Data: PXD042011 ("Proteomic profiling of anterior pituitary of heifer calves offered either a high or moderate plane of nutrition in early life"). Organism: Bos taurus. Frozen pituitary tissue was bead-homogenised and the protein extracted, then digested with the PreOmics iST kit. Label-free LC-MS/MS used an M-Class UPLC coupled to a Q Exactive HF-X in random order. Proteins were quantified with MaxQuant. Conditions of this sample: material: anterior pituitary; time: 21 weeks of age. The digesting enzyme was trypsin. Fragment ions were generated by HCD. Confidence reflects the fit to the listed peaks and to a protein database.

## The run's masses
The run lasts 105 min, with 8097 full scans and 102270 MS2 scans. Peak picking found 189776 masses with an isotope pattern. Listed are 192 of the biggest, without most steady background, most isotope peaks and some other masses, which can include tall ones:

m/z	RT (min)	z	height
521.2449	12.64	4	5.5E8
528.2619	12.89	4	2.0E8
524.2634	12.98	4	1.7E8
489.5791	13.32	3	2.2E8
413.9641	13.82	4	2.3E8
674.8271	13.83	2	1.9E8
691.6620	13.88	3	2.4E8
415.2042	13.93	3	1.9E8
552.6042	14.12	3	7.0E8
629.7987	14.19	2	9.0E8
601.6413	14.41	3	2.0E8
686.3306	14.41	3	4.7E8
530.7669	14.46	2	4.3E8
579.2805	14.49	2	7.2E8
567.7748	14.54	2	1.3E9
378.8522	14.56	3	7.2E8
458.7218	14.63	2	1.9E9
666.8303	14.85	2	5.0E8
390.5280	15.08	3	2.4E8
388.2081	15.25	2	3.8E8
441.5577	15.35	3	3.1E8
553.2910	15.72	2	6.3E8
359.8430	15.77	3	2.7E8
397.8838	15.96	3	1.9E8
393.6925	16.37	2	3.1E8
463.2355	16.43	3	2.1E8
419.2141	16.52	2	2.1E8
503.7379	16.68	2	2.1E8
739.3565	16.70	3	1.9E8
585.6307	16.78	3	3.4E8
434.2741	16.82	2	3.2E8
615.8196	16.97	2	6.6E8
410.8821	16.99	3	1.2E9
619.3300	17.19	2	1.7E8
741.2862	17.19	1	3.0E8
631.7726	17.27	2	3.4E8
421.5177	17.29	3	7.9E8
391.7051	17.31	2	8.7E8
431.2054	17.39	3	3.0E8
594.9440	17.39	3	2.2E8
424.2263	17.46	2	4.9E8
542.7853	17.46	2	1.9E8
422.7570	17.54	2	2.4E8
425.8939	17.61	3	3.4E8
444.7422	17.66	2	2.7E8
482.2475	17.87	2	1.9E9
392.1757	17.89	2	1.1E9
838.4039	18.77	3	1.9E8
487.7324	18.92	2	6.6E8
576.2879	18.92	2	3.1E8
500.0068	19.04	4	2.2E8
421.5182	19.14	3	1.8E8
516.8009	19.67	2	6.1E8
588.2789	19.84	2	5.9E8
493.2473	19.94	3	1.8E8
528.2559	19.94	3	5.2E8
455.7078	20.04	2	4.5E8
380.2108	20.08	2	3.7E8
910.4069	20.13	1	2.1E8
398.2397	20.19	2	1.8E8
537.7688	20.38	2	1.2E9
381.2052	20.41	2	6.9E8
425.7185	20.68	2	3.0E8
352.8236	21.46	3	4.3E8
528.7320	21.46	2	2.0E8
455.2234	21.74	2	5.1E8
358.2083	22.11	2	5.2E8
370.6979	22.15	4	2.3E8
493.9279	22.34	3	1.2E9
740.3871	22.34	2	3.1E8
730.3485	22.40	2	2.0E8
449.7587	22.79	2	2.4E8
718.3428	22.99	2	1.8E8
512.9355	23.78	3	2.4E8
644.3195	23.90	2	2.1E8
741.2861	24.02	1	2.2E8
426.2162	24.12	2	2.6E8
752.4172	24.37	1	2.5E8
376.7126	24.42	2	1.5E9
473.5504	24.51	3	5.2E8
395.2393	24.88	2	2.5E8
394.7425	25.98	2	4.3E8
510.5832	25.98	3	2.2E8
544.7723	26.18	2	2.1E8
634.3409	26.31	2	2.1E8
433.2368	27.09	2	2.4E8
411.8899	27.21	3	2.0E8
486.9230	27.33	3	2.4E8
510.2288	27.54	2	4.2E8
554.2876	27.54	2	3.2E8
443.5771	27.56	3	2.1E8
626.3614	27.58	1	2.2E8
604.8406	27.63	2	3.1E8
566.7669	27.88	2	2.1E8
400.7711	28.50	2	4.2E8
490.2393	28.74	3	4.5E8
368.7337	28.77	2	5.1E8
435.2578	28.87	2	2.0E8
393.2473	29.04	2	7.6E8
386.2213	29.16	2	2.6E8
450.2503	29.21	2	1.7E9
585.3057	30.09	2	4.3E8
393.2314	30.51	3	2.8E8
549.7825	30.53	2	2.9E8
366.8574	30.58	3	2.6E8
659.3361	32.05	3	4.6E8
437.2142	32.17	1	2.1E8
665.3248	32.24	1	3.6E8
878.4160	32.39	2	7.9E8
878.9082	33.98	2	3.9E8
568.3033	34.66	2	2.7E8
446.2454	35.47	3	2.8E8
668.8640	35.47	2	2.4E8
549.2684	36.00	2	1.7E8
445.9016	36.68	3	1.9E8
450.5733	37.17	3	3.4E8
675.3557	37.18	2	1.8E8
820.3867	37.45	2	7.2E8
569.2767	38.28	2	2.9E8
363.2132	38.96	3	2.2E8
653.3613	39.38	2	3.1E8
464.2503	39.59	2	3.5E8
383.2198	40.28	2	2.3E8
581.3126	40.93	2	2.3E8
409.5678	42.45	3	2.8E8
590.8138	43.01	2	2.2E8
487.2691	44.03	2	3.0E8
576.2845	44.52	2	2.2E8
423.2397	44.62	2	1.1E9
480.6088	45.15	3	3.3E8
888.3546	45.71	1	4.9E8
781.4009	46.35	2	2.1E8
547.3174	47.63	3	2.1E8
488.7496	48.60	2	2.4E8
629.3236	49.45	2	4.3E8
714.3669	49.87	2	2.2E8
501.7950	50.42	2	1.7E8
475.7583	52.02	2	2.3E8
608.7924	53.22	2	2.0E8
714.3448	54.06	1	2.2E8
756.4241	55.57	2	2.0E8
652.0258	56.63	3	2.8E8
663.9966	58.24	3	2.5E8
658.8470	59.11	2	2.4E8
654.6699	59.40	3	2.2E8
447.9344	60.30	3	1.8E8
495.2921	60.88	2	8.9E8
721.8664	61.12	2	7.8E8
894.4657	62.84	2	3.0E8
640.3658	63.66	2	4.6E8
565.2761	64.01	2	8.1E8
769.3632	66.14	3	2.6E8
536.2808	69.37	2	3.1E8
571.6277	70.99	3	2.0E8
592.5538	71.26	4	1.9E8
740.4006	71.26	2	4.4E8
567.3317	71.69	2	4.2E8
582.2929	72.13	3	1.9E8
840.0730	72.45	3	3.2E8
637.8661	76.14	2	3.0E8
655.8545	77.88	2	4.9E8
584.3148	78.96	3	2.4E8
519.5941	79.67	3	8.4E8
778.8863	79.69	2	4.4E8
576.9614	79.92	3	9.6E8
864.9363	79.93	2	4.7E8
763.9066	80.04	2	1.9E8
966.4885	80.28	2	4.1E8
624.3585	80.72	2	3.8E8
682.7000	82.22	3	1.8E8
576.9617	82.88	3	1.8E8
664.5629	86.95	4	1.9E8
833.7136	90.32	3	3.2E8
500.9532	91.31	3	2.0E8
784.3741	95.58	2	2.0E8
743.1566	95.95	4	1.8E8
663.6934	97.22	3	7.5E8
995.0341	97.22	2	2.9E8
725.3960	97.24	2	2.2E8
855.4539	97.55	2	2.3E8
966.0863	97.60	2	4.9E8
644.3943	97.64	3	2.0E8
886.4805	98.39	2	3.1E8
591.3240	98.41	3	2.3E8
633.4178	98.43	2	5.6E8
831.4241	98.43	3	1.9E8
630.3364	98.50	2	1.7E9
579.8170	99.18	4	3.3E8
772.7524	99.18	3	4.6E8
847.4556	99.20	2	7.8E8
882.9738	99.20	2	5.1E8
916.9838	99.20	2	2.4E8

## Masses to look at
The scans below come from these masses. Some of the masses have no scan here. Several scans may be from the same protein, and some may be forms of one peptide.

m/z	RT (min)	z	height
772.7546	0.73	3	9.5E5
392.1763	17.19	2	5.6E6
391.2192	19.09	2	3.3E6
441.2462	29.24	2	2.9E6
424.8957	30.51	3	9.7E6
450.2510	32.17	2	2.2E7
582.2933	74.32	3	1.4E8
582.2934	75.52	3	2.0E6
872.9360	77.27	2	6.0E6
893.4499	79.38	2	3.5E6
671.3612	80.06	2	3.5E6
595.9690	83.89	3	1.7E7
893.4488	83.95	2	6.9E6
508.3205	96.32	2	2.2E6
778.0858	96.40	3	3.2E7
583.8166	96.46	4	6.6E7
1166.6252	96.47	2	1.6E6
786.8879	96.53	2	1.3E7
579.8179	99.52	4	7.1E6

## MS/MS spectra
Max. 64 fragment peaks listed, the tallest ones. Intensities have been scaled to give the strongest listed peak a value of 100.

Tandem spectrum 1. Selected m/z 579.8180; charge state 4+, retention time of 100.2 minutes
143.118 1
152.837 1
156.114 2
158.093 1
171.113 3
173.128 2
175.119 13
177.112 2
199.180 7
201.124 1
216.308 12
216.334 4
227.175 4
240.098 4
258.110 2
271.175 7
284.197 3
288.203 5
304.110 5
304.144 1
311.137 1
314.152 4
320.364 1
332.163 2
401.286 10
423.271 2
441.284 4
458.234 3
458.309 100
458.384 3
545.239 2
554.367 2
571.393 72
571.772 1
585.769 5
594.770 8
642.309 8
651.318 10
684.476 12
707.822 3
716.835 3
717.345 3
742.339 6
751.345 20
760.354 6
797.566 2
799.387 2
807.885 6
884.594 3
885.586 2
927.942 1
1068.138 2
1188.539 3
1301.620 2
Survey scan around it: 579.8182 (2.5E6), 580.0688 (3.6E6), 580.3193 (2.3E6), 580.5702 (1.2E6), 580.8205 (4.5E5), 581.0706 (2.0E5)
Putative peptide: EQAQQTHHEVLMSLILGLLR - very strong
Protein: Prolactin (PRL, P01239)
Ions assigned:
143.118 1 internal LG-28
152.837 1 n/a
156.114 2 n/a
158.093 1 y1-17
171.113 3 internal LG
173.128 2 internal SL-28
175.119 13 y1
177.112 2 n/a
199.180 7 internal LI-28
201.124 1 internal SL
216.308 12 n/a
216.334 4 n/a
227.175 4 internal LI
240.098 4 b2-18
258.110 2 b2
271.175 7 y2-17
284.197 3 internal ILG
288.203 5 y2
304.110 5 n/a
304.144 1 n/a
311.137 1 b3-18
314.152 4 internal LMS-18
320.364 1 n/a
332.163 2 internal LMS
401.286 10 y3
423.271 2 n/a
441.284 4 y4-17
458.234 3 n/a
458.309 100 y4
458.384 3 n/a
545.239 2 b9^2+
554.367 2 y5-17
571.393 72 y5
571.772 1 n/a
585.769 5 b10-18^2+
594.770 8 b10^2+
642.309 8 b11-18^2+
651.318 10 b11^2+
684.476 12 y6
707.822 3 n/a
716.835 3 b12^2+
717.345 3 n/a
742.339 6 n/a
751.345 20 b13-18^2+
760.354 6 b13^2+
797.566 2 y7
799.387 2 n/a
807.885 6 b14-18^2+
884.594 3 y8
885.586 2 n/a
927.942 1 n/a
1068.138 2 n/a
1188.539 3 b10
1301.620 2 b11

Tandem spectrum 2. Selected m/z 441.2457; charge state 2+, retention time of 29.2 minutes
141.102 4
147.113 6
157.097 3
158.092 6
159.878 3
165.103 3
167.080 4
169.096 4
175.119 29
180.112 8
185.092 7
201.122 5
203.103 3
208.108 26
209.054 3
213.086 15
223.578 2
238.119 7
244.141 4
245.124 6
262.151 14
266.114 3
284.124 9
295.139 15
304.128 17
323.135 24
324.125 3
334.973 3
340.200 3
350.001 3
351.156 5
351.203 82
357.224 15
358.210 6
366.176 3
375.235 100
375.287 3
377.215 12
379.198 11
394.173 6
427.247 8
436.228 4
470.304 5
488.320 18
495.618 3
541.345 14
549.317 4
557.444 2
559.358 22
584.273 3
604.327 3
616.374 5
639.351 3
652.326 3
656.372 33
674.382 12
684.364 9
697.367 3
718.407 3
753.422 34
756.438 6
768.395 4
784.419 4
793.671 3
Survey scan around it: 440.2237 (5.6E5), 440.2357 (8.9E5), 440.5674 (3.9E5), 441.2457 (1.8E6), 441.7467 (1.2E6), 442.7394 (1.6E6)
Putative peptide: GAPD[Dehydrated]AILSR - strong
Protein: Prolactin (PRL, P01239)
Ions assigned:
141.102 4 internal AP-28
147.113 6 n/a
157.097 3 n/a
158.092 6 y1-17
159.878 3 n/a
165.103 3 n/a
167.080 4 n/a
169.096 4 internal AP
175.119 29 y1
180.112 8 n/a
185.092 7 n/a
201.122 5 internal LS
203.103 3 n/a
208.108 26 b3-18
209.054 3 n/a
213.086 15 n/a
223.578 2 n/a
238.119 7 n/a
244.141 4 y2-18
245.124 6 y2-17
262.151 14 y2
266.114 3 internal APD[Dehydrated]
284.124 9 n/a
295.139 15 a4
304.128 17 n/a
323.135 24 b4
324.125 3 n/a
334.973 3 n/a
340.200 3 n/a
350.001 3 n/a
351.156 5 n/a
351.203 82 n/a
357.224 15 y3-18
358.210 6 y3-17
366.176 3 a5
375.235 100 y3
375.287 3 n/a
377.215 12 y7^2+
379.198 11 internal PD[Dehydrated]AI
394.173 6 b5
427.247 8 n/a
436.228 4 n/a
470.304 5 y4-18
488.320 18 y4
495.618 3 n/a
541.345 14 y5-18
549.317 4 n/a
557.444 2 n/a
559.358 22 y5
584.273 3 n/a
604.327 3 n/a
616.374 5 n/a
639.351 3 y6-17
652.326 3 n/a
656.372 33 y6
674.382 12 n/a
684.364 9 n/a
697.367 3 n/a
718.407 3 n/a
753.422 34 y7
756.438 6 n/a
768.395 4 n/a
784.419 4 n/a
793.671 3 n/a

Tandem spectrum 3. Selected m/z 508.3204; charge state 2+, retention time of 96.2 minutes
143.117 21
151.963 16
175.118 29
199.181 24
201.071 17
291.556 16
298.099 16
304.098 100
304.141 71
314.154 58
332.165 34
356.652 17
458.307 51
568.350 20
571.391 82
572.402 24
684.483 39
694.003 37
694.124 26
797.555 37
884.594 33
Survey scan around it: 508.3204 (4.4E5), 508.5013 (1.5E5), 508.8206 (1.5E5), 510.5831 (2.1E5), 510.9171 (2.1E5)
Against scan 1, the neutral mass is about 1300.62 Da lighter. Shared peaks include that scan's y1, y4, y5, y6, y7 and y8.
Putative peptide: MSLILGLLR - very strong
Protein: Prolactin (PRL, P01239)
Ions assigned:
143.117 21 n/a
151.963 16 n/a
175.118 29 y1
199.181 24 n/a
201.071 17 b2-18
291.556 16 n/a
298.099 16 n/a
304.098 100 n/a
304.141 71 n/a
314.154 58 b3-18
332.165 34 b3
356.652 17 n/a
458.307 51 y4
568.350 20 n/a
571.391 82 y5
572.402 24 n/a
684.483 39 y6
694.003 37 n/a
694.124 26 n/a
797.555 37 y7
884.594 33 y8

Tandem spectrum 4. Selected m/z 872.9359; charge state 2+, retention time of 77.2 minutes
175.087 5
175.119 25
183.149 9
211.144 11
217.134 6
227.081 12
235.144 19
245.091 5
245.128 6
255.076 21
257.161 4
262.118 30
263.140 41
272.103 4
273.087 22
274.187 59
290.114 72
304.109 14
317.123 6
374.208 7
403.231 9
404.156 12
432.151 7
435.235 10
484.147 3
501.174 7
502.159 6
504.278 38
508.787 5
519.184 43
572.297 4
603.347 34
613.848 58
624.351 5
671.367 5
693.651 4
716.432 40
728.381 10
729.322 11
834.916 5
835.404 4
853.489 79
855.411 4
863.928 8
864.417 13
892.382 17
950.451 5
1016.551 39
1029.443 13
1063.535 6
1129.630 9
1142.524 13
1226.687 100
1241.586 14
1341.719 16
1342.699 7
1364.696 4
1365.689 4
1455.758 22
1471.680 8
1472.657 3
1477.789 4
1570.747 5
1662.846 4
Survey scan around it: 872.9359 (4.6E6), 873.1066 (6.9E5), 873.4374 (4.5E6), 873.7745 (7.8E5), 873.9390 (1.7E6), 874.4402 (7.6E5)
Putative peptide: SW[Oxidation]NDPLYHLVTEVR - moderate
Protein: Prolactin (PRL, P01239), if the peptide is right
Ions assigned:
175.087 5 n/a
175.119 25 y1
183.149 9 internal PL-28
211.144 11 internal PL
217.134 6 n/a
227.081 12 n/a
235.144 19 n/a
245.091 5 n/a
245.128 6 n/a
255.076 21 n/a
257.161 4 y2-17
262.118 30 a2
263.140 41 n/a
272.103 4 b2-18
273.087 22 n/a
274.187 59 y2
290.114 72 b2
304.109 14 n/a
317.123 6 internal W[Oxidation]N
374.208 7 internal PLY
403.231 9 y3
404.156 12 b3
432.151 7 internal W[Oxidation]ND
435.235 10 n/a
484.147 3 n/a
501.174 7 b4-18
502.159 6 b4-17
504.278 38 y4
508.787 5 n/a
519.184 43 b4
572.297 4 n/a
603.347 34 y5
613.848 58 y10^2+
624.351 5 internal PLYHL
671.367 5 y11^2+
693.651 4 n/a
716.432 40 y6
728.381 10 y12^2+
729.322 11 b6
834.916 5 n/a
835.404 4 n/a
853.489 79 y7
855.411 4 n/a
863.928 8 prec-18^2+
864.417 13 prec-17^2+
892.382 17 b7
950.451 5 n/a
1016.551 39 y8
1029.443 13 b8
1063.535 6 n/a
1129.630 9 y9
1142.524 13 b9
1226.687 100 y10
1241.586 14 b10
1341.719 16 y11
1342.699 7 n/a
1364.696 4 n/a
1365.689 4 n/a
1455.758 22 y12
1471.680 8 b12
1472.657 3 n/a
1477.789 4 n/a
1570.747 5 b13
1662.846 4 n/a

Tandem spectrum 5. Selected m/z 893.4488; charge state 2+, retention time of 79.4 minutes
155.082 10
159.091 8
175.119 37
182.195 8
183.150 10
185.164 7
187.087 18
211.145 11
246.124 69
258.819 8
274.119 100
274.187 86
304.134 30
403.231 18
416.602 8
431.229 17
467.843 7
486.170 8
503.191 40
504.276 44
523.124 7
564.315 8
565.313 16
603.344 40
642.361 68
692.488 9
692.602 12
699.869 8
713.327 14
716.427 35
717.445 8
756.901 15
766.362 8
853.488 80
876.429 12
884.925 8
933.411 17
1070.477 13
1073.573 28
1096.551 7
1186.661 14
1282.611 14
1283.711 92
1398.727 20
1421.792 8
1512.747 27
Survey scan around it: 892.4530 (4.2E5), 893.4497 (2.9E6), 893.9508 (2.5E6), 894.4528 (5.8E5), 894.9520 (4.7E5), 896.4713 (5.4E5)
Putative peptide: unassigned

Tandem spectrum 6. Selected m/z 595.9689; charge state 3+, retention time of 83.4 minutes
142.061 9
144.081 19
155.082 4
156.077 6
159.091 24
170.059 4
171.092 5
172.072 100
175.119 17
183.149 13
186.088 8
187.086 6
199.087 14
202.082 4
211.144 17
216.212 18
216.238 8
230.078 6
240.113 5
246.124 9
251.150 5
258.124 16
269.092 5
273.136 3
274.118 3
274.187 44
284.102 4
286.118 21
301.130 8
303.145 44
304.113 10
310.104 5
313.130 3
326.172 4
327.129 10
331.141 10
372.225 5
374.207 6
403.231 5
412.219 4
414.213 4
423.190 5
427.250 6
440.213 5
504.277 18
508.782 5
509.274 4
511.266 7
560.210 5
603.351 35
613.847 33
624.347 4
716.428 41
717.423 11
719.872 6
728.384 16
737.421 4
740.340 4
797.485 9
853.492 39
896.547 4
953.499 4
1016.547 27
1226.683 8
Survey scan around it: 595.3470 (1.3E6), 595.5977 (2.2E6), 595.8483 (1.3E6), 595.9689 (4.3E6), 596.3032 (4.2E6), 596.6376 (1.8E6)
Putative peptide: [Carbamidomethyl]-SWNDPLYHLVTEVR - moderate
Protein: Prolactin (PRL, P01239), if the peptide is right
Ions assigned:
142.061 9 n/a
144.081 19 n/a
155.082 4 n/a
156.077 6 n/a
159.091 24 imm W
170.059 4 n/a
171.092 5 n/a
172.072 100 n/a
175.119 17 y1
183.149 13 internal PL-28
186.088 8 n/a
187.086 6 n/a
199.087 14 n/a
202.082 4 internal ND-28
211.144 17 internal PL
216.212 18 n/a
216.238 8 n/a
230.078 6 internal ND
240.113 5 n/a
246.124 9 n/a
251.150 5 internal HL
258.124 16 n/a
269.092 5 n/a
273.136 3 internal WN-28
274.118 3 n/a
274.187 44 y2
284.102 4 n/a
286.118 21 n/a
301.130 8 internal WN
303.145 44 a2
304.113 10 n/a
310.104 5 n/a
313.130 3 b2-18
326.172 4 internal DPL
327.129 10 internal NDP
331.141 10 b2
372.225 5 n/a
374.207 6 internal PLY
403.231 5 y3
412.219 4 n/a
414.213 4 internal LYH
423.190 5 n/a
427.250 6 y7^2+
440.213 5 internal NDPL
504.277 18 y4
508.782 5 y8^2+
509.274 4 n/a
511.266 7 internal PLYH
560.210 5 b4
603.351 35 y5
613.847 33 y10^2+
624.347 4 internal PLYHL
716.428 41 y6
717.423 11 n/a
719.872 6 y12-17^2+
728.384 16 y12^2+
737.421 4 n/a
740.340 4 n/a
797.485 9 n/a
853.492 39 y7
896.547 4 n/a
953.499 4 n/a
1016.547 27 y8
1226.683 8 y10

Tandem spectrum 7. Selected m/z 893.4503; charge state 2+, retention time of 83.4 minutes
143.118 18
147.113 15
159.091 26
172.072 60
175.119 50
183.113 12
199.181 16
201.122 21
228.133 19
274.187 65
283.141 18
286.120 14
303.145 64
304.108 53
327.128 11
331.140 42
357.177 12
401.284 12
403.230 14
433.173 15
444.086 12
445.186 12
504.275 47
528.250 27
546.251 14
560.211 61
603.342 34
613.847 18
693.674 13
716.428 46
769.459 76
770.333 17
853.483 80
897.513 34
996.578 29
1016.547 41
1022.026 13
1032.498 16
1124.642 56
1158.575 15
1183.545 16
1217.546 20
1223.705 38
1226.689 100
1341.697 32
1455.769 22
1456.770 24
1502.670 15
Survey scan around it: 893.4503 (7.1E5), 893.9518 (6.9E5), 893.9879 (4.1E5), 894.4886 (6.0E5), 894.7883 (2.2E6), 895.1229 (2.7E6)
Putative peptide: [Carbamidomethyl]-SWNDPLYHLVTEVR - moderate
Protein: Prolactin (PRL, P01239), if the peptide is right
Ions assigned:
143.118 18 n/a
147.113 15 n/a
159.091 26 imm W
172.072 60 n/a
175.119 50 y1
183.113 12 internal VT-18
199.181 16 n/a
201.122 21 internal VT
228.133 19 n/a
274.187 65 y2
283.141 18 n/a
286.120 14 n/a
303.145 64 a2
304.108 53 n/a
327.128 11 internal NDP
331.140 42 b2
357.177 12 n/a
401.284 12 n/a
403.230 14 y3
433.173 15 n/a
444.086 12 n/a
445.186 12 b3
504.275 47 y4
528.250 27 n/a
546.251 14 n/a
560.211 61 b4
603.342 34 y5
613.847 18 y10^2+
693.674 13 n/a
716.428 46 y6
769.459 76 n/a
770.333 17 b6
853.483 80 y7
897.513 34 n/a
996.578 29 n/a
1016.547 41 y8
1022.026 13 n/a
1032.498 16 n/a
1124.642 56 n/a
1158.575 15 n/a
1183.545 16 b9
1217.546 20 n/a
1223.705 38 n/a
1226.689 100 y10
1341.697 32 y11
1455.769 22 y12
1456.770 24 y12 isotope
1502.670 15 n/a

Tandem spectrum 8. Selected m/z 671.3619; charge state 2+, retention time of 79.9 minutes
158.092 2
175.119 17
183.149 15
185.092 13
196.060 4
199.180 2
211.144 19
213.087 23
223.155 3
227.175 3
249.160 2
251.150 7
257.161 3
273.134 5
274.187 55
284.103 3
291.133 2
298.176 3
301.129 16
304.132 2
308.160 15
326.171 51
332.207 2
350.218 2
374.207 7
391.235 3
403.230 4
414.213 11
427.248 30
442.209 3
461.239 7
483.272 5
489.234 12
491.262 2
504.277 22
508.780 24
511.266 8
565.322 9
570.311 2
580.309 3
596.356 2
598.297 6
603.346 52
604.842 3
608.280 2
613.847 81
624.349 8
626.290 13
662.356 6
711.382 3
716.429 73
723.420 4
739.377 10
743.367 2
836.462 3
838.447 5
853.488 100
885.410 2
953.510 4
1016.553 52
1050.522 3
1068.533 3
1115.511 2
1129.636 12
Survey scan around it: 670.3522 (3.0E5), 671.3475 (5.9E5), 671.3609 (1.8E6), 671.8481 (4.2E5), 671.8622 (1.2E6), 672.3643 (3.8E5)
Putative peptide: DPLYHLVTEVR - very strong
Protein: Prolactin (PRL, P01239)
Ions assigned:
158.092 2 y1-17
175.119 17 y1
183.149 15 internal PL-28
185.092 13 a2
196.060 4 n/a
199.180 2 n/a
211.144 19 internal PL
213.087 23 b2
223.155 3 internal HL-28
227.175 3 n/a
249.160 2 n/a
251.150 7 internal HL
257.161 3 y2-17
273.134 5 internal YH-28
274.187 55 y2
284.103 3 n/a
291.133 2 n/a
298.176 3 a3
301.129 16 internal YH
304.132 2 n/a
308.160 15 b3-18
326.171 51 b3
332.207 2 n/a
350.218 2 internal HLV
374.207 7 internal PLY
391.235 3 n/a
403.230 4 y3
414.213 11 internal LYH
427.248 30 y7^2+
442.209 3 n/a
461.239 7 a4
483.272 5 n/a
489.234 12 b4
491.262 2 n/a
504.277 22 y4
508.780 24 y8^2+
511.266 8 internal PLYH
565.322 9 y9^2+
570.311 2 n/a
580.309 3 n/a
596.356 2 n/a
598.297 6 a5
603.346 52 y5
604.842 3 y10-18^2+
608.280 2 b5-18
613.847 81 y10^2+
624.349 8 internal PLYHL
626.290 13 b5
662.356 6 prec-18^2+
711.382 3 a6
716.429 73 y6
723.420 4 internal PLYHLV
739.377 10 b6
743.367 2 n/a
836.462 3 y7-17
838.447 5 b7
853.488 100 y7
885.410 2 n/a
953.510 4 n/a
1016.553 52 y8
1050.522 3 b9-18
1068.533 3 b9
1115.511 2 n/a
1129.636 12 y9

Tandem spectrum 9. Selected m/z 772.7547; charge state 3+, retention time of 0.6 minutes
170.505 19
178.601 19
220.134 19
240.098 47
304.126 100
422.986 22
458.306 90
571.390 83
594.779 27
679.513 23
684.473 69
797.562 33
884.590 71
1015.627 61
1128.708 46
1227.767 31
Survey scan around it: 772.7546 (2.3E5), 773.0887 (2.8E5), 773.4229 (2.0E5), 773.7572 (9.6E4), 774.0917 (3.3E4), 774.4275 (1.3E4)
The same neutral mass as scan 1, in a different charge state, but 100 min earlier. The peaks in common include that scan's b10^2+, y4, y5, y6, y7 and y8.
Putative peptide: EQAQQTHHEVLMSLILGLLR - strong
Protein: Prolactin (PRL, P01239)
Ions assigned:
170.505 19 n/a
178.601 19 n/a
220.134 19 n/a
240.098 47 b2-18
304.126 100 n/a
422.986 22 n/a
458.306 90 y4
571.390 83 y5
594.779 27 b10^2+
679.513 23 n/a
684.473 69 y6
797.562 33 y7
884.590 71 y8
1015.627 61 y9
1128.708 46 y10
1227.767 31 y11

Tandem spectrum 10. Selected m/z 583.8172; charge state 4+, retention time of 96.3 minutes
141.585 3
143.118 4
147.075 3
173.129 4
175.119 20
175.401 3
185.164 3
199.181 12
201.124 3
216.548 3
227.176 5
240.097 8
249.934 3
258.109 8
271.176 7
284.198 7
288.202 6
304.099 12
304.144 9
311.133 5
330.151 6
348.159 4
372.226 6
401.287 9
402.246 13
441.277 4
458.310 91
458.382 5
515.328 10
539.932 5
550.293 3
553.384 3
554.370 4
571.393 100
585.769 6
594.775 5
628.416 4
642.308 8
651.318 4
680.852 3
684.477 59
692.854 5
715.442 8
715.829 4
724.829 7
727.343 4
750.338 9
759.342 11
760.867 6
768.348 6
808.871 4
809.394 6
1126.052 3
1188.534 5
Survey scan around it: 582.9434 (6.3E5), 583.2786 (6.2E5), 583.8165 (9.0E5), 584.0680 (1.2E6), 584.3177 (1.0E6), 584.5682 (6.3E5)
Relative to scan 1, the neutral mass is about 16.00 Da heavier. Recurring here: scan 1's b10^2+, b11^2+, y1, y2, y3, y4, y5 and y6. Moved by the same mass, divided by the ion's charge: scan 1's b12^2+ to 724.829, b13^2+ to 768.348.
Putative peptide: EQAQQTHHEVLM[Oxidation]SLILGLLR - very strong
Protein: Prolactin (PRL, P01239)
Ions assigned:
141.585 3 n/a
143.118 4 n/a
147.075 3 n/a
173.129 4 internal SL-28
175.119 20 y1
175.401 3 n/a
185.164 3 n/a
199.181 12 internal LI-28
201.124 3 internal SL
216.548 3 n/a
227.176 5 internal LI
240.097 8 b2-18
249.934 3 n/a
258.109 8 b2
271.176 7 y2-17
284.198 7 internal ILG
288.202 6 y2
304.099 12 n/a
304.144 9 n/a
311.133 5 b3-18
330.151 6 internal LM[Oxidation]S-18
348.159 4 internal LM[Oxidation]S
372.226 6 n/a
401.287 9 y3
402.246 13 n/a
441.277 4 y4-17
458.310 91 y4
458.382 5 n/a
515.328 10 n/a
539.932 5 n/a
550.293 3 n/a
553.384 3 n/a
554.370 4 y5-17
571.393 100 y5
585.769 6 b10-18^2+
594.775 5 b10^2+
628.416 4 n/a
642.308 8 b11-18^2+
651.318 4 b11^2+
680.852 3 n/a
684.477 59 y6
692.854 5 n/a
715.442 8 n/a
715.829 4 b12-18^2+
724.829 7 b12^2+
727.343 4 n/a
750.338 9 n/a
759.342 11 b13-18^2+
760.867 6 n/a
768.348 6 b13^2+
808.871 4 n/a
809.394 6 n/a
1126.052 3 n/a
1188.534 5 b10

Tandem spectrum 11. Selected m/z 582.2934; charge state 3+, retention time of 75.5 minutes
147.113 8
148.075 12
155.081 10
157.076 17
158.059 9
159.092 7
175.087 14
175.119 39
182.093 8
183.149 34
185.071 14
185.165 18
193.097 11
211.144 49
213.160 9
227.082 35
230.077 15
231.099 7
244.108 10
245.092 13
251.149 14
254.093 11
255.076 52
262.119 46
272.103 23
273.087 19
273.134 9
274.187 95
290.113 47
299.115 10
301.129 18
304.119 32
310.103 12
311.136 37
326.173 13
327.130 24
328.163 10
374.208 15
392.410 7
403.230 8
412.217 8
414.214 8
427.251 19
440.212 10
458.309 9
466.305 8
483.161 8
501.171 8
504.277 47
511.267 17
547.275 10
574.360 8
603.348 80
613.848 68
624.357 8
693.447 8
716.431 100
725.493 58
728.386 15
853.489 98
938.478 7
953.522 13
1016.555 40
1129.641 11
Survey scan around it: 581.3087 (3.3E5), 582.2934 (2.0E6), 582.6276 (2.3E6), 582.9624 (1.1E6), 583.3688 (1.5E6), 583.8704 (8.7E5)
Relative to scan 8, this peptide measures about 403.15 Da heavier. The peaks in common include scan 8's y4, y5, y6, y7, y7^2+, y8, y9 and y10^2+.
Putative peptide: SW[Oxidation]NDPLYHLVTEVR - moderate
Protein: Prolactin (PRL, P01239), if the peptide is right
Ions assigned:
147.113 8 n/a
148.075 12 n/a
155.081 10 n/a
157.076 17 n/a
158.059 9 n/a
159.092 7 imm W
175.087 14 n/a
175.119 39 y1
182.093 8 n/a
183.149 34 internal PL-28
185.071 14 n/a
185.165 18 internal LV-28
193.097 11 n/a
211.144 49 internal PL
213.160 9 internal LV
227.082 35 n/a
230.077 15 internal ND
231.099 7 internal TE
244.108 10 n/a
245.092 13 n/a
251.149 14 internal HL
254.093 11 n/a
255.076 52 n/a
262.119 46 a2
272.103 23 b2-18
273.087 19 n/a
273.134 9 internal YH-28
274.187 95 y2
290.113 47 b2
299.115 10 n/a
301.129 18 internal YH
304.119 32 n/a
310.103 12 n/a
311.136 37 n/a
326.173 13 internal DPL
327.130 24 internal NDP
328.163 10 n/a
374.208 15 internal PLY
392.410 7 n/a
403.230 8 y3
412.217 8 n/a
414.214 8 internal LYH
427.251 19 y7^2+
440.212 10 internal NDPL
458.309 9 n/a
466.305 8 n/a
483.161 8 n/a
501.171 8 b4-18
504.277 47 y4
511.267 17 internal PLYH
547.275 10 n/a
574.360 8 n/a
603.348 80 y5
613.848 68 y10^2+
624.357 8 n/a
693.447 8 n/a
716.431 100 y6
725.493 58 n/a
728.386 15 y12^2+
853.489 98 y7
938.478 7 n/a
953.522 13 n/a
1016.555 40 y8
1129.641 11 y9

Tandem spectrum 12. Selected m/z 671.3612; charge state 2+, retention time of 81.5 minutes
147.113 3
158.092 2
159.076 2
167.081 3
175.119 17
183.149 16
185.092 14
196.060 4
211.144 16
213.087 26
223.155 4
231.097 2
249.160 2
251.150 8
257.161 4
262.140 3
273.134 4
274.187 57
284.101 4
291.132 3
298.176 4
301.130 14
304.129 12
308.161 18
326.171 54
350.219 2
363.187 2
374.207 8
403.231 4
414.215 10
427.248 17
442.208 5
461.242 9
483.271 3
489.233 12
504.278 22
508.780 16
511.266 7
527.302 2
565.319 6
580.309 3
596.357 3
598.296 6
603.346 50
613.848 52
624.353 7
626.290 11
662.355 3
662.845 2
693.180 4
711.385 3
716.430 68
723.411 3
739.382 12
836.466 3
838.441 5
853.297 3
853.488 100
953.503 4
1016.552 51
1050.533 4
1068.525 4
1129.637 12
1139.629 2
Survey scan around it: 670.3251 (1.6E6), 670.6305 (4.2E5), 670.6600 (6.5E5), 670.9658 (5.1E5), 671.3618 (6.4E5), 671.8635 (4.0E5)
The same precursor as scan 8, but 2 min later. The peaks in common include scan 8's y6, y7, y7^2+, y8, y8^2+, y9, y9^2+ and y10^2+.
Putative peptide: DPLYHLVTEVR - very strong
Protein: Prolactin (PRL, P01239)
Ions assigned:
147.113 3 n/a
158.092 2 y1-17
159.076 2 n/a
167.081 3 n/a
175.119 17 y1
183.149 16 internal PL-28
185.092 14 a2
196.060 4 n/a
211.144 16 internal PL
213.087 26 b2
223.155 4 internal HL-28
231.097 2 internal TE
249.160 2 n/a
251.150 8 internal HL
257.161 4 y2-17
262.140 3 n/a
273.134 4 internal YH-28
274.187 57 y2
284.101 4 n/a
291.132 3 n/a
298.176 4 a3
301.130 14 internal YH
304.129 12 n/a
308.161 18 b3-18
326.171 54 b3
350.219 2 internal HLV
363.187 2 n/a
374.207 8 internal PLY
403.231 4 y3
414.215 10 internal LYH
427.248 17 y7^2+
442.208 5 n/a
461.242 9 b8-18^2+
483.271 3 n/a
489.233 12 b4
504.278 22 y4
508.780 16 y8^2+
511.266 7 internal PLYH
527.302 2 n/a
565.319 6 y9^2+
580.309 3 n/a
596.357 3 n/a
598.296 6 a5
603.346 50 y5
613.848 52 y10^2+
624.353 7 internal PLYHL
626.290 11 b5
662.355 3 prec-18^2+
662.845 2 prec-17^2+
693.180 4 n/a
711.385 3 a6
716.430 68 y6
723.411 3 n/a
739.382 12 b6
836.466 3 y7-17
838.441 5 b7
853.297 3 n/a
853.488 100 y7
953.503 4 n/a
1016.552 51 y8
1050.533 4 b9-18
1068.525 4 n/a
1129.637 12 y9
1139.629 2 n/a

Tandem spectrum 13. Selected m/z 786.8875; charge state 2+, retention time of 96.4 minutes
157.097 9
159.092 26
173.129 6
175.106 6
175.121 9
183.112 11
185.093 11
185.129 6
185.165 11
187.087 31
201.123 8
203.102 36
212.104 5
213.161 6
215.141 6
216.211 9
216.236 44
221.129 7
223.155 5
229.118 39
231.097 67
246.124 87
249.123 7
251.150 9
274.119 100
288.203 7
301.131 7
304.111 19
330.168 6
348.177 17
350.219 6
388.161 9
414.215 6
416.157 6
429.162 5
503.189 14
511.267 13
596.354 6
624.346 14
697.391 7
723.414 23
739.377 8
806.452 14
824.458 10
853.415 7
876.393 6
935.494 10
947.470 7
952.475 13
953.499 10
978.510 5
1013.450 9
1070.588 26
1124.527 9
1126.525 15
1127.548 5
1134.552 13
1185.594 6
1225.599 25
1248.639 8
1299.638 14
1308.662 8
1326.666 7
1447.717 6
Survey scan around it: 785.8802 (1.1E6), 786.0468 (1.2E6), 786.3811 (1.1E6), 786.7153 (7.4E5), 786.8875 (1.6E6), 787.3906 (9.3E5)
Putative peptide: SWNDPLYHLVTEV - very strong
Protein: Prolactin (PRL, P01239)
Ions assigned:
157.097 9 n/a
159.092 26 imm W
173.129 6 internal VT-28
175.106 6 n/a
175.121 9 n/a
183.112 11 internal VT-18
185.093 11 n/a
185.129 6 n/a
185.165 11 internal LV-28
187.087 31 n/a
201.123 8 internal VT
203.102 36 internal TE-28
212.104 5 n/a
213.161 6 internal LV
215.141 6 n/a
216.211 9 n/a
216.236 44 n/a
221.129 7 n/a
223.155 5 internal HL-28
229.118 39 y2-18
231.097 67 internal TE
246.124 87 a2
249.123 7 n/a
251.150 9 internal HL
274.119 100 b2
288.203 7 n/a
301.131 7 internal WN
304.111 19 n/a
330.168 6 y3-18
348.177 17 y3
350.219 6 internal HLV
388.161 9 b3
414.215 6 internal LYH
416.157 6 internal WND
429.162 5 n/a
503.189 14 b4
511.267 13 internal PLYH
596.354 6 n/a
624.346 14 internal PLYHL
697.391 7 y6
723.414 23 n/a
739.377 8 n/a
806.452 14 n/a
824.458 10 n/a
853.415 7 n/a
876.393 6 b7
935.494 10 n/a
947.470 7 n/a
952.475 13 n/a
953.499 10 n/a
978.510 5 n/a
1013.450 9 b8
1070.588 26 y9
1124.527 9 n/a
1126.525 15 b9
1127.548 5 n/a
1134.552 13 n/a
1185.594 6 n/a
1225.599 25 b10
1248.639 8 n/a
1299.638 14 y11
1308.662 8 n/a
1326.666 7 b11
1447.717 6 n/a

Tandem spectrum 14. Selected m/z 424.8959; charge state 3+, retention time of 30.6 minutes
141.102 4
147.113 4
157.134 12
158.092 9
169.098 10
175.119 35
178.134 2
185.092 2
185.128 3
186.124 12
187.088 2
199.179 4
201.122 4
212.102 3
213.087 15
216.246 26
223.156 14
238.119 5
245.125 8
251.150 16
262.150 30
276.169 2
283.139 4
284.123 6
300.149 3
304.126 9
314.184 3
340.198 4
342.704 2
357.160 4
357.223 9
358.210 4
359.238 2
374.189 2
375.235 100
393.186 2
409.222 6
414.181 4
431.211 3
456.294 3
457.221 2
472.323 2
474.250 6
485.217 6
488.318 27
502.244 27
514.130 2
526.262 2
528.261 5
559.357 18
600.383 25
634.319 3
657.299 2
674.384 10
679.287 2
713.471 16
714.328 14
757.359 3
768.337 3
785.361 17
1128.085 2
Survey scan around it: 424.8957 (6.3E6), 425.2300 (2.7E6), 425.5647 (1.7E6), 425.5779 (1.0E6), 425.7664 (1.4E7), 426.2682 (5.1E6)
Relative to scan 2, the neutral mass is about 391.19 Da heavier. The peaks in common include scan 2's y1, y2, y3, y4 and y5. Moved by the same mass: that scan's b4 to 714.328 (b7 here), b5 to 785.361 (b8 here).
Putative peptide: [Carbamidomethyl]-GMKGAPDAILSR - moderate
Protein: Prolactin (PRL, P01239), if the peptide is right
Ions assigned:
141.102 4 internal AP-28
147.113 4 n/a
157.134 12 internal AI-28
158.092 9 y1-17
169.098 10 internal AP
175.119 35 y1
178.134 2 n/a
185.092 2 internal PD-28
185.128 3 internal AI
186.124 12 internal KG
187.088 2 n/a
199.179 4 n/a
201.122 4 internal LS
212.102 3 n/a
213.087 15 internal PD
216.246 26 n/a
223.156 14 n/a
238.119 5 n/a
245.125 8 y2-17
251.150 16 n/a
262.150 30 y2
276.169 2 n/a
283.139 4 n/a
284.123 6 internal APD
300.149 3 b6^2+
304.126 9 n/a
314.184 3 n/a
340.198 4 n/a
342.704 2 n/a
357.160 4 b3-17
357.223 9 y3-18
358.210 4 y3-17
359.238 2 n/a
374.189 2 b3
375.235 100 y3
393.186 2 b8^2+
409.222 6 n/a
414.181 4 b4-17
431.211 3 b4
456.294 3 n/a
457.221 2 n/a
472.323 2 n/a
474.250 6 a5
485.217 6 b5-17
488.318 27 y4
502.244 27 b5
514.130 2 n/a
526.262 2 n/a
528.261 5 n/a
559.357 18 y5
600.383 25 n/a
634.319 3 n/a
657.299 2 n/a
674.384 10 y6
679.287 2 n/a
713.471 16 n/a
714.328 14 b7
757.359 3 n/a
768.337 3 b8-17
785.361 17 b8
1128.085 2 n/a

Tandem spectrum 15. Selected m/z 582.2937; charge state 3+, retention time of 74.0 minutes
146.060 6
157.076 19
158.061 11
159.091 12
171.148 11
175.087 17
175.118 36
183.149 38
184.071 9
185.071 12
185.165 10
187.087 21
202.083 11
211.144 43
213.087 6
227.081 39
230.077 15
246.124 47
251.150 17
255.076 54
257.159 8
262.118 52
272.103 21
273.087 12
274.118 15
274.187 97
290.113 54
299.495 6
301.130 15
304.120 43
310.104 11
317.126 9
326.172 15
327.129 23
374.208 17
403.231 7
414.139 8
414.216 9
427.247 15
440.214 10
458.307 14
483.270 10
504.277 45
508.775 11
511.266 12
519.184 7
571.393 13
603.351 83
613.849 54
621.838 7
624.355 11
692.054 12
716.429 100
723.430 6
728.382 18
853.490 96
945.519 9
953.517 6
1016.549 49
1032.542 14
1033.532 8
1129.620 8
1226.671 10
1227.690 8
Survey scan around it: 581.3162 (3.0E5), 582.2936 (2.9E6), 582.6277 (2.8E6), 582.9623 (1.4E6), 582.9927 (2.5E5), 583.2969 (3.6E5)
Relative to scan 8, the neutral mass is about 403.15 Da heavier. The peaks in common include that scan's y4, y5, y6, y7, y7^2+, y8, y8^2+ and y10^2+.
Putative peptide: SW[Oxidation]NDPLYHLVTEVR - moderate
Protein: Prolactin (PRL, P01239), if the peptide is right
Ions assigned:
146.060 6 n/a
157.076 19 n/a
158.061 11 n/a
159.091 12 imm W
171.148 11 n/a
175.087 17 n/a
175.118 36 y1
183.149 38 internal PL-28
184.071 9 n/a
185.071 12 n/a
185.165 10 n/a
187.087 21 n/a
202.083 11 internal ND-28
211.144 43 internal PL
213.087 6 internal DP
227.081 39 n/a
230.077 15 internal ND
246.124 47 n/a
251.150 17 internal HL
255.076 54 n/a
257.159 8 y2-17
262.118 52 a2
272.103 21 b2-18
273.087 12 n/a
274.118 15 n/a
274.187 97 y2
290.113 54 b2
299.495 6 n/a
301.130 15 internal YH
304.120 43 n/a
310.104 11 n/a
317.126 9 internal W[Oxidation]N
326.172 15 internal DPL
327.129 23 internal NDP
374.208 17 internal PLY
403.231 7 y3
414.139 8 n/a
414.216 9 internal LYH
427.247 15 y7^2+
440.214 10 internal NDPL
458.307 14 n/a
483.270 10 n/a
504.277 45 y4
508.775 11 y8^2+
511.266 12 internal PLYH
519.184 7 b4
571.393 13 n/a
603.351 83 y5
613.849 54 y10^2+
621.838 7 n/a
624.355 11 n/a
692.054 12 n/a
716.429 100 y6
723.430 6 n/a
728.382 18 y12^2+
853.490 96 y7
945.519 9 n/a
953.517 6 n/a
1016.549 49 y8
1032.542 14 n/a
1033.532 8 n/a
1129.620 8 n/a
1226.671 10 n/a
1227.690 8 n/a

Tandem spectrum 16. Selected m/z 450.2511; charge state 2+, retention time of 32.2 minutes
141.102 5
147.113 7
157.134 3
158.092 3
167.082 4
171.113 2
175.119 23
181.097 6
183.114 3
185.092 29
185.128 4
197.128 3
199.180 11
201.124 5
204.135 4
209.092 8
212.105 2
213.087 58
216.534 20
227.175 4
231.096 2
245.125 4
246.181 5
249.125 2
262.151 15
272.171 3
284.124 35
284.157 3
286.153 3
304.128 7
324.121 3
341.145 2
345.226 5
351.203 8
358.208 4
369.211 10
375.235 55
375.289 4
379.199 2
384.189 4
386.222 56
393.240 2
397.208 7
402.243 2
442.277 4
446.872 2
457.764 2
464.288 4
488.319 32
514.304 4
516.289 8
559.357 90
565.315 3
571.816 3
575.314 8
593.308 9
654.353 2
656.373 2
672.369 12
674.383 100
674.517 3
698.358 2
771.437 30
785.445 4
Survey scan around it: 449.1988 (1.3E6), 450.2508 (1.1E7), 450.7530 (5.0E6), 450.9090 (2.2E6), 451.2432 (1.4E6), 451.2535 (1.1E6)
Relative to scan 2, this peptide measures about 18.01 Da heavier. Recurring here: that scan's y1, y2, y3, y4 and y5. Moved by the same mass, divided by the ion's charge: that scan's b4 to 341.145, y6 to 674.383, y7 to 771.437, y7^2+ to 386.222.
Putative peptide: GAPDAILSR - very strong
Protein: Prolactin (PRL, P01239)
Ions assigned:
141.102 5 n/a
147.113 7 n/a
157.134 3 internal AI-28
158.092 3 y1-17
167.082 4 n/a
171.113 2 n/a
175.119 23 y1
181.097 6 n/a
183.114 3 internal LS-18
185.092 29 internal PD-28
185.128 4 internal AI
197.128 3 n/a
199.180 11 internal IL-28
201.124 5 internal LS
204.135 4 n/a
209.092 8 n/a
212.105 2 n/a
213.087 58 internal PD
216.534 20 n/a
227.175 4 internal IL
231.096 2 n/a
245.125 4 y2-17
246.181 5 n/a
249.125 2 n/a
262.151 15 y2
272.171 3 n/a
284.124 35 internal APD
284.157 3 n/a
286.153 3 n/a
304.128 7 n/a
324.121 3 n/a
341.145 2 b4
345.226 5 n/a
351.203 8 n/a
358.208 4 y3-17
369.211 10 n/a
375.235 55 y3
375.289 4 n/a
379.199 2 n/a
384.189 4 n/a
386.222 56 y7^2+
393.240 2 n/a
397.208 7 internal PDAI
402.243 2 n/a
442.277 4 n/a
446.872 2 n/a
457.764 2 n/a
464.288 4 n/a
488.319 32 y4
514.304 4 n/a
516.289 8 n/a
559.357 90 y5
565.315 3 n/a
571.816 3 n/a
575.314 8 n/a
593.308 9 n/a
654.353 2 n/a
656.373 2 y6-18
672.369 12 n/a
674.383 100 y6
674.517 3 n/a
698.358 2 n/a
771.437 30 y7
785.445 4 n/a

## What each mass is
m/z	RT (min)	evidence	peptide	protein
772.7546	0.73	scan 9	EQAQQTHHEVLMSLILGLLR	PRL
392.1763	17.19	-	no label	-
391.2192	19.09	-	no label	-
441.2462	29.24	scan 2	GAPD[Dehydrated]AILSR	PRL
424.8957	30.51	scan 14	[Carbamidomethyl]-GMKGAPDAILSR (uncertain)	PRL, if the peptide is right
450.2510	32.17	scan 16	GAPDAILSR	PRL
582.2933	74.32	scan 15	SW[Oxidation]NDPLYHLVTEVR (uncertain)	PRL, if the peptide is right
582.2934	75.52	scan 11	SW[Oxidation]NDPLYHLVTEVR (uncertain)	PRL, if the peptide is right
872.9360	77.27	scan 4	SW[Oxidation]NDPLYHLVTEVR (uncertain)	PRL, if the peptide is right
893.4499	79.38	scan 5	no label	-
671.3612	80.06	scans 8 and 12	DPLYHLVTEVR	PRL
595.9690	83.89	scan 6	[Carbamidomethyl]-SWNDPLYHLVTEVR (uncertain)	PRL, if the peptide is right
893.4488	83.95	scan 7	[Carbamidomethyl]-SWNDPLYHLVTEVR (uncertain)	PRL, if the peptide is right
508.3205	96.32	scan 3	MSLILGLLR	PRL
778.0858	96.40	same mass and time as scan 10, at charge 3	EQAQQTHHEVLM[Oxidation]SLILGLLR	PRL
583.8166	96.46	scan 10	EQAQQTHHEVLM[Oxidation]SLILGLLR	PRL
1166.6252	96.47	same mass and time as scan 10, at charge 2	EQAQQTHHEVLM[Oxidation]SLILGLLR	PRL
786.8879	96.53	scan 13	SWNDPLYHLVTEV	PRL
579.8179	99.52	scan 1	EQAQQTHHEVLMSLILGLLR	PRL

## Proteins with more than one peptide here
- Scans 1, 2, 3, 8, 9, 10, 12, 13 and 16: 5 peptides of Prolactin (PRL, P01239). These scans cover residues 100-133 and 137-145 of its 229 residues. Scans 4, 6, 7, 11, 14 and 15 may belong here too.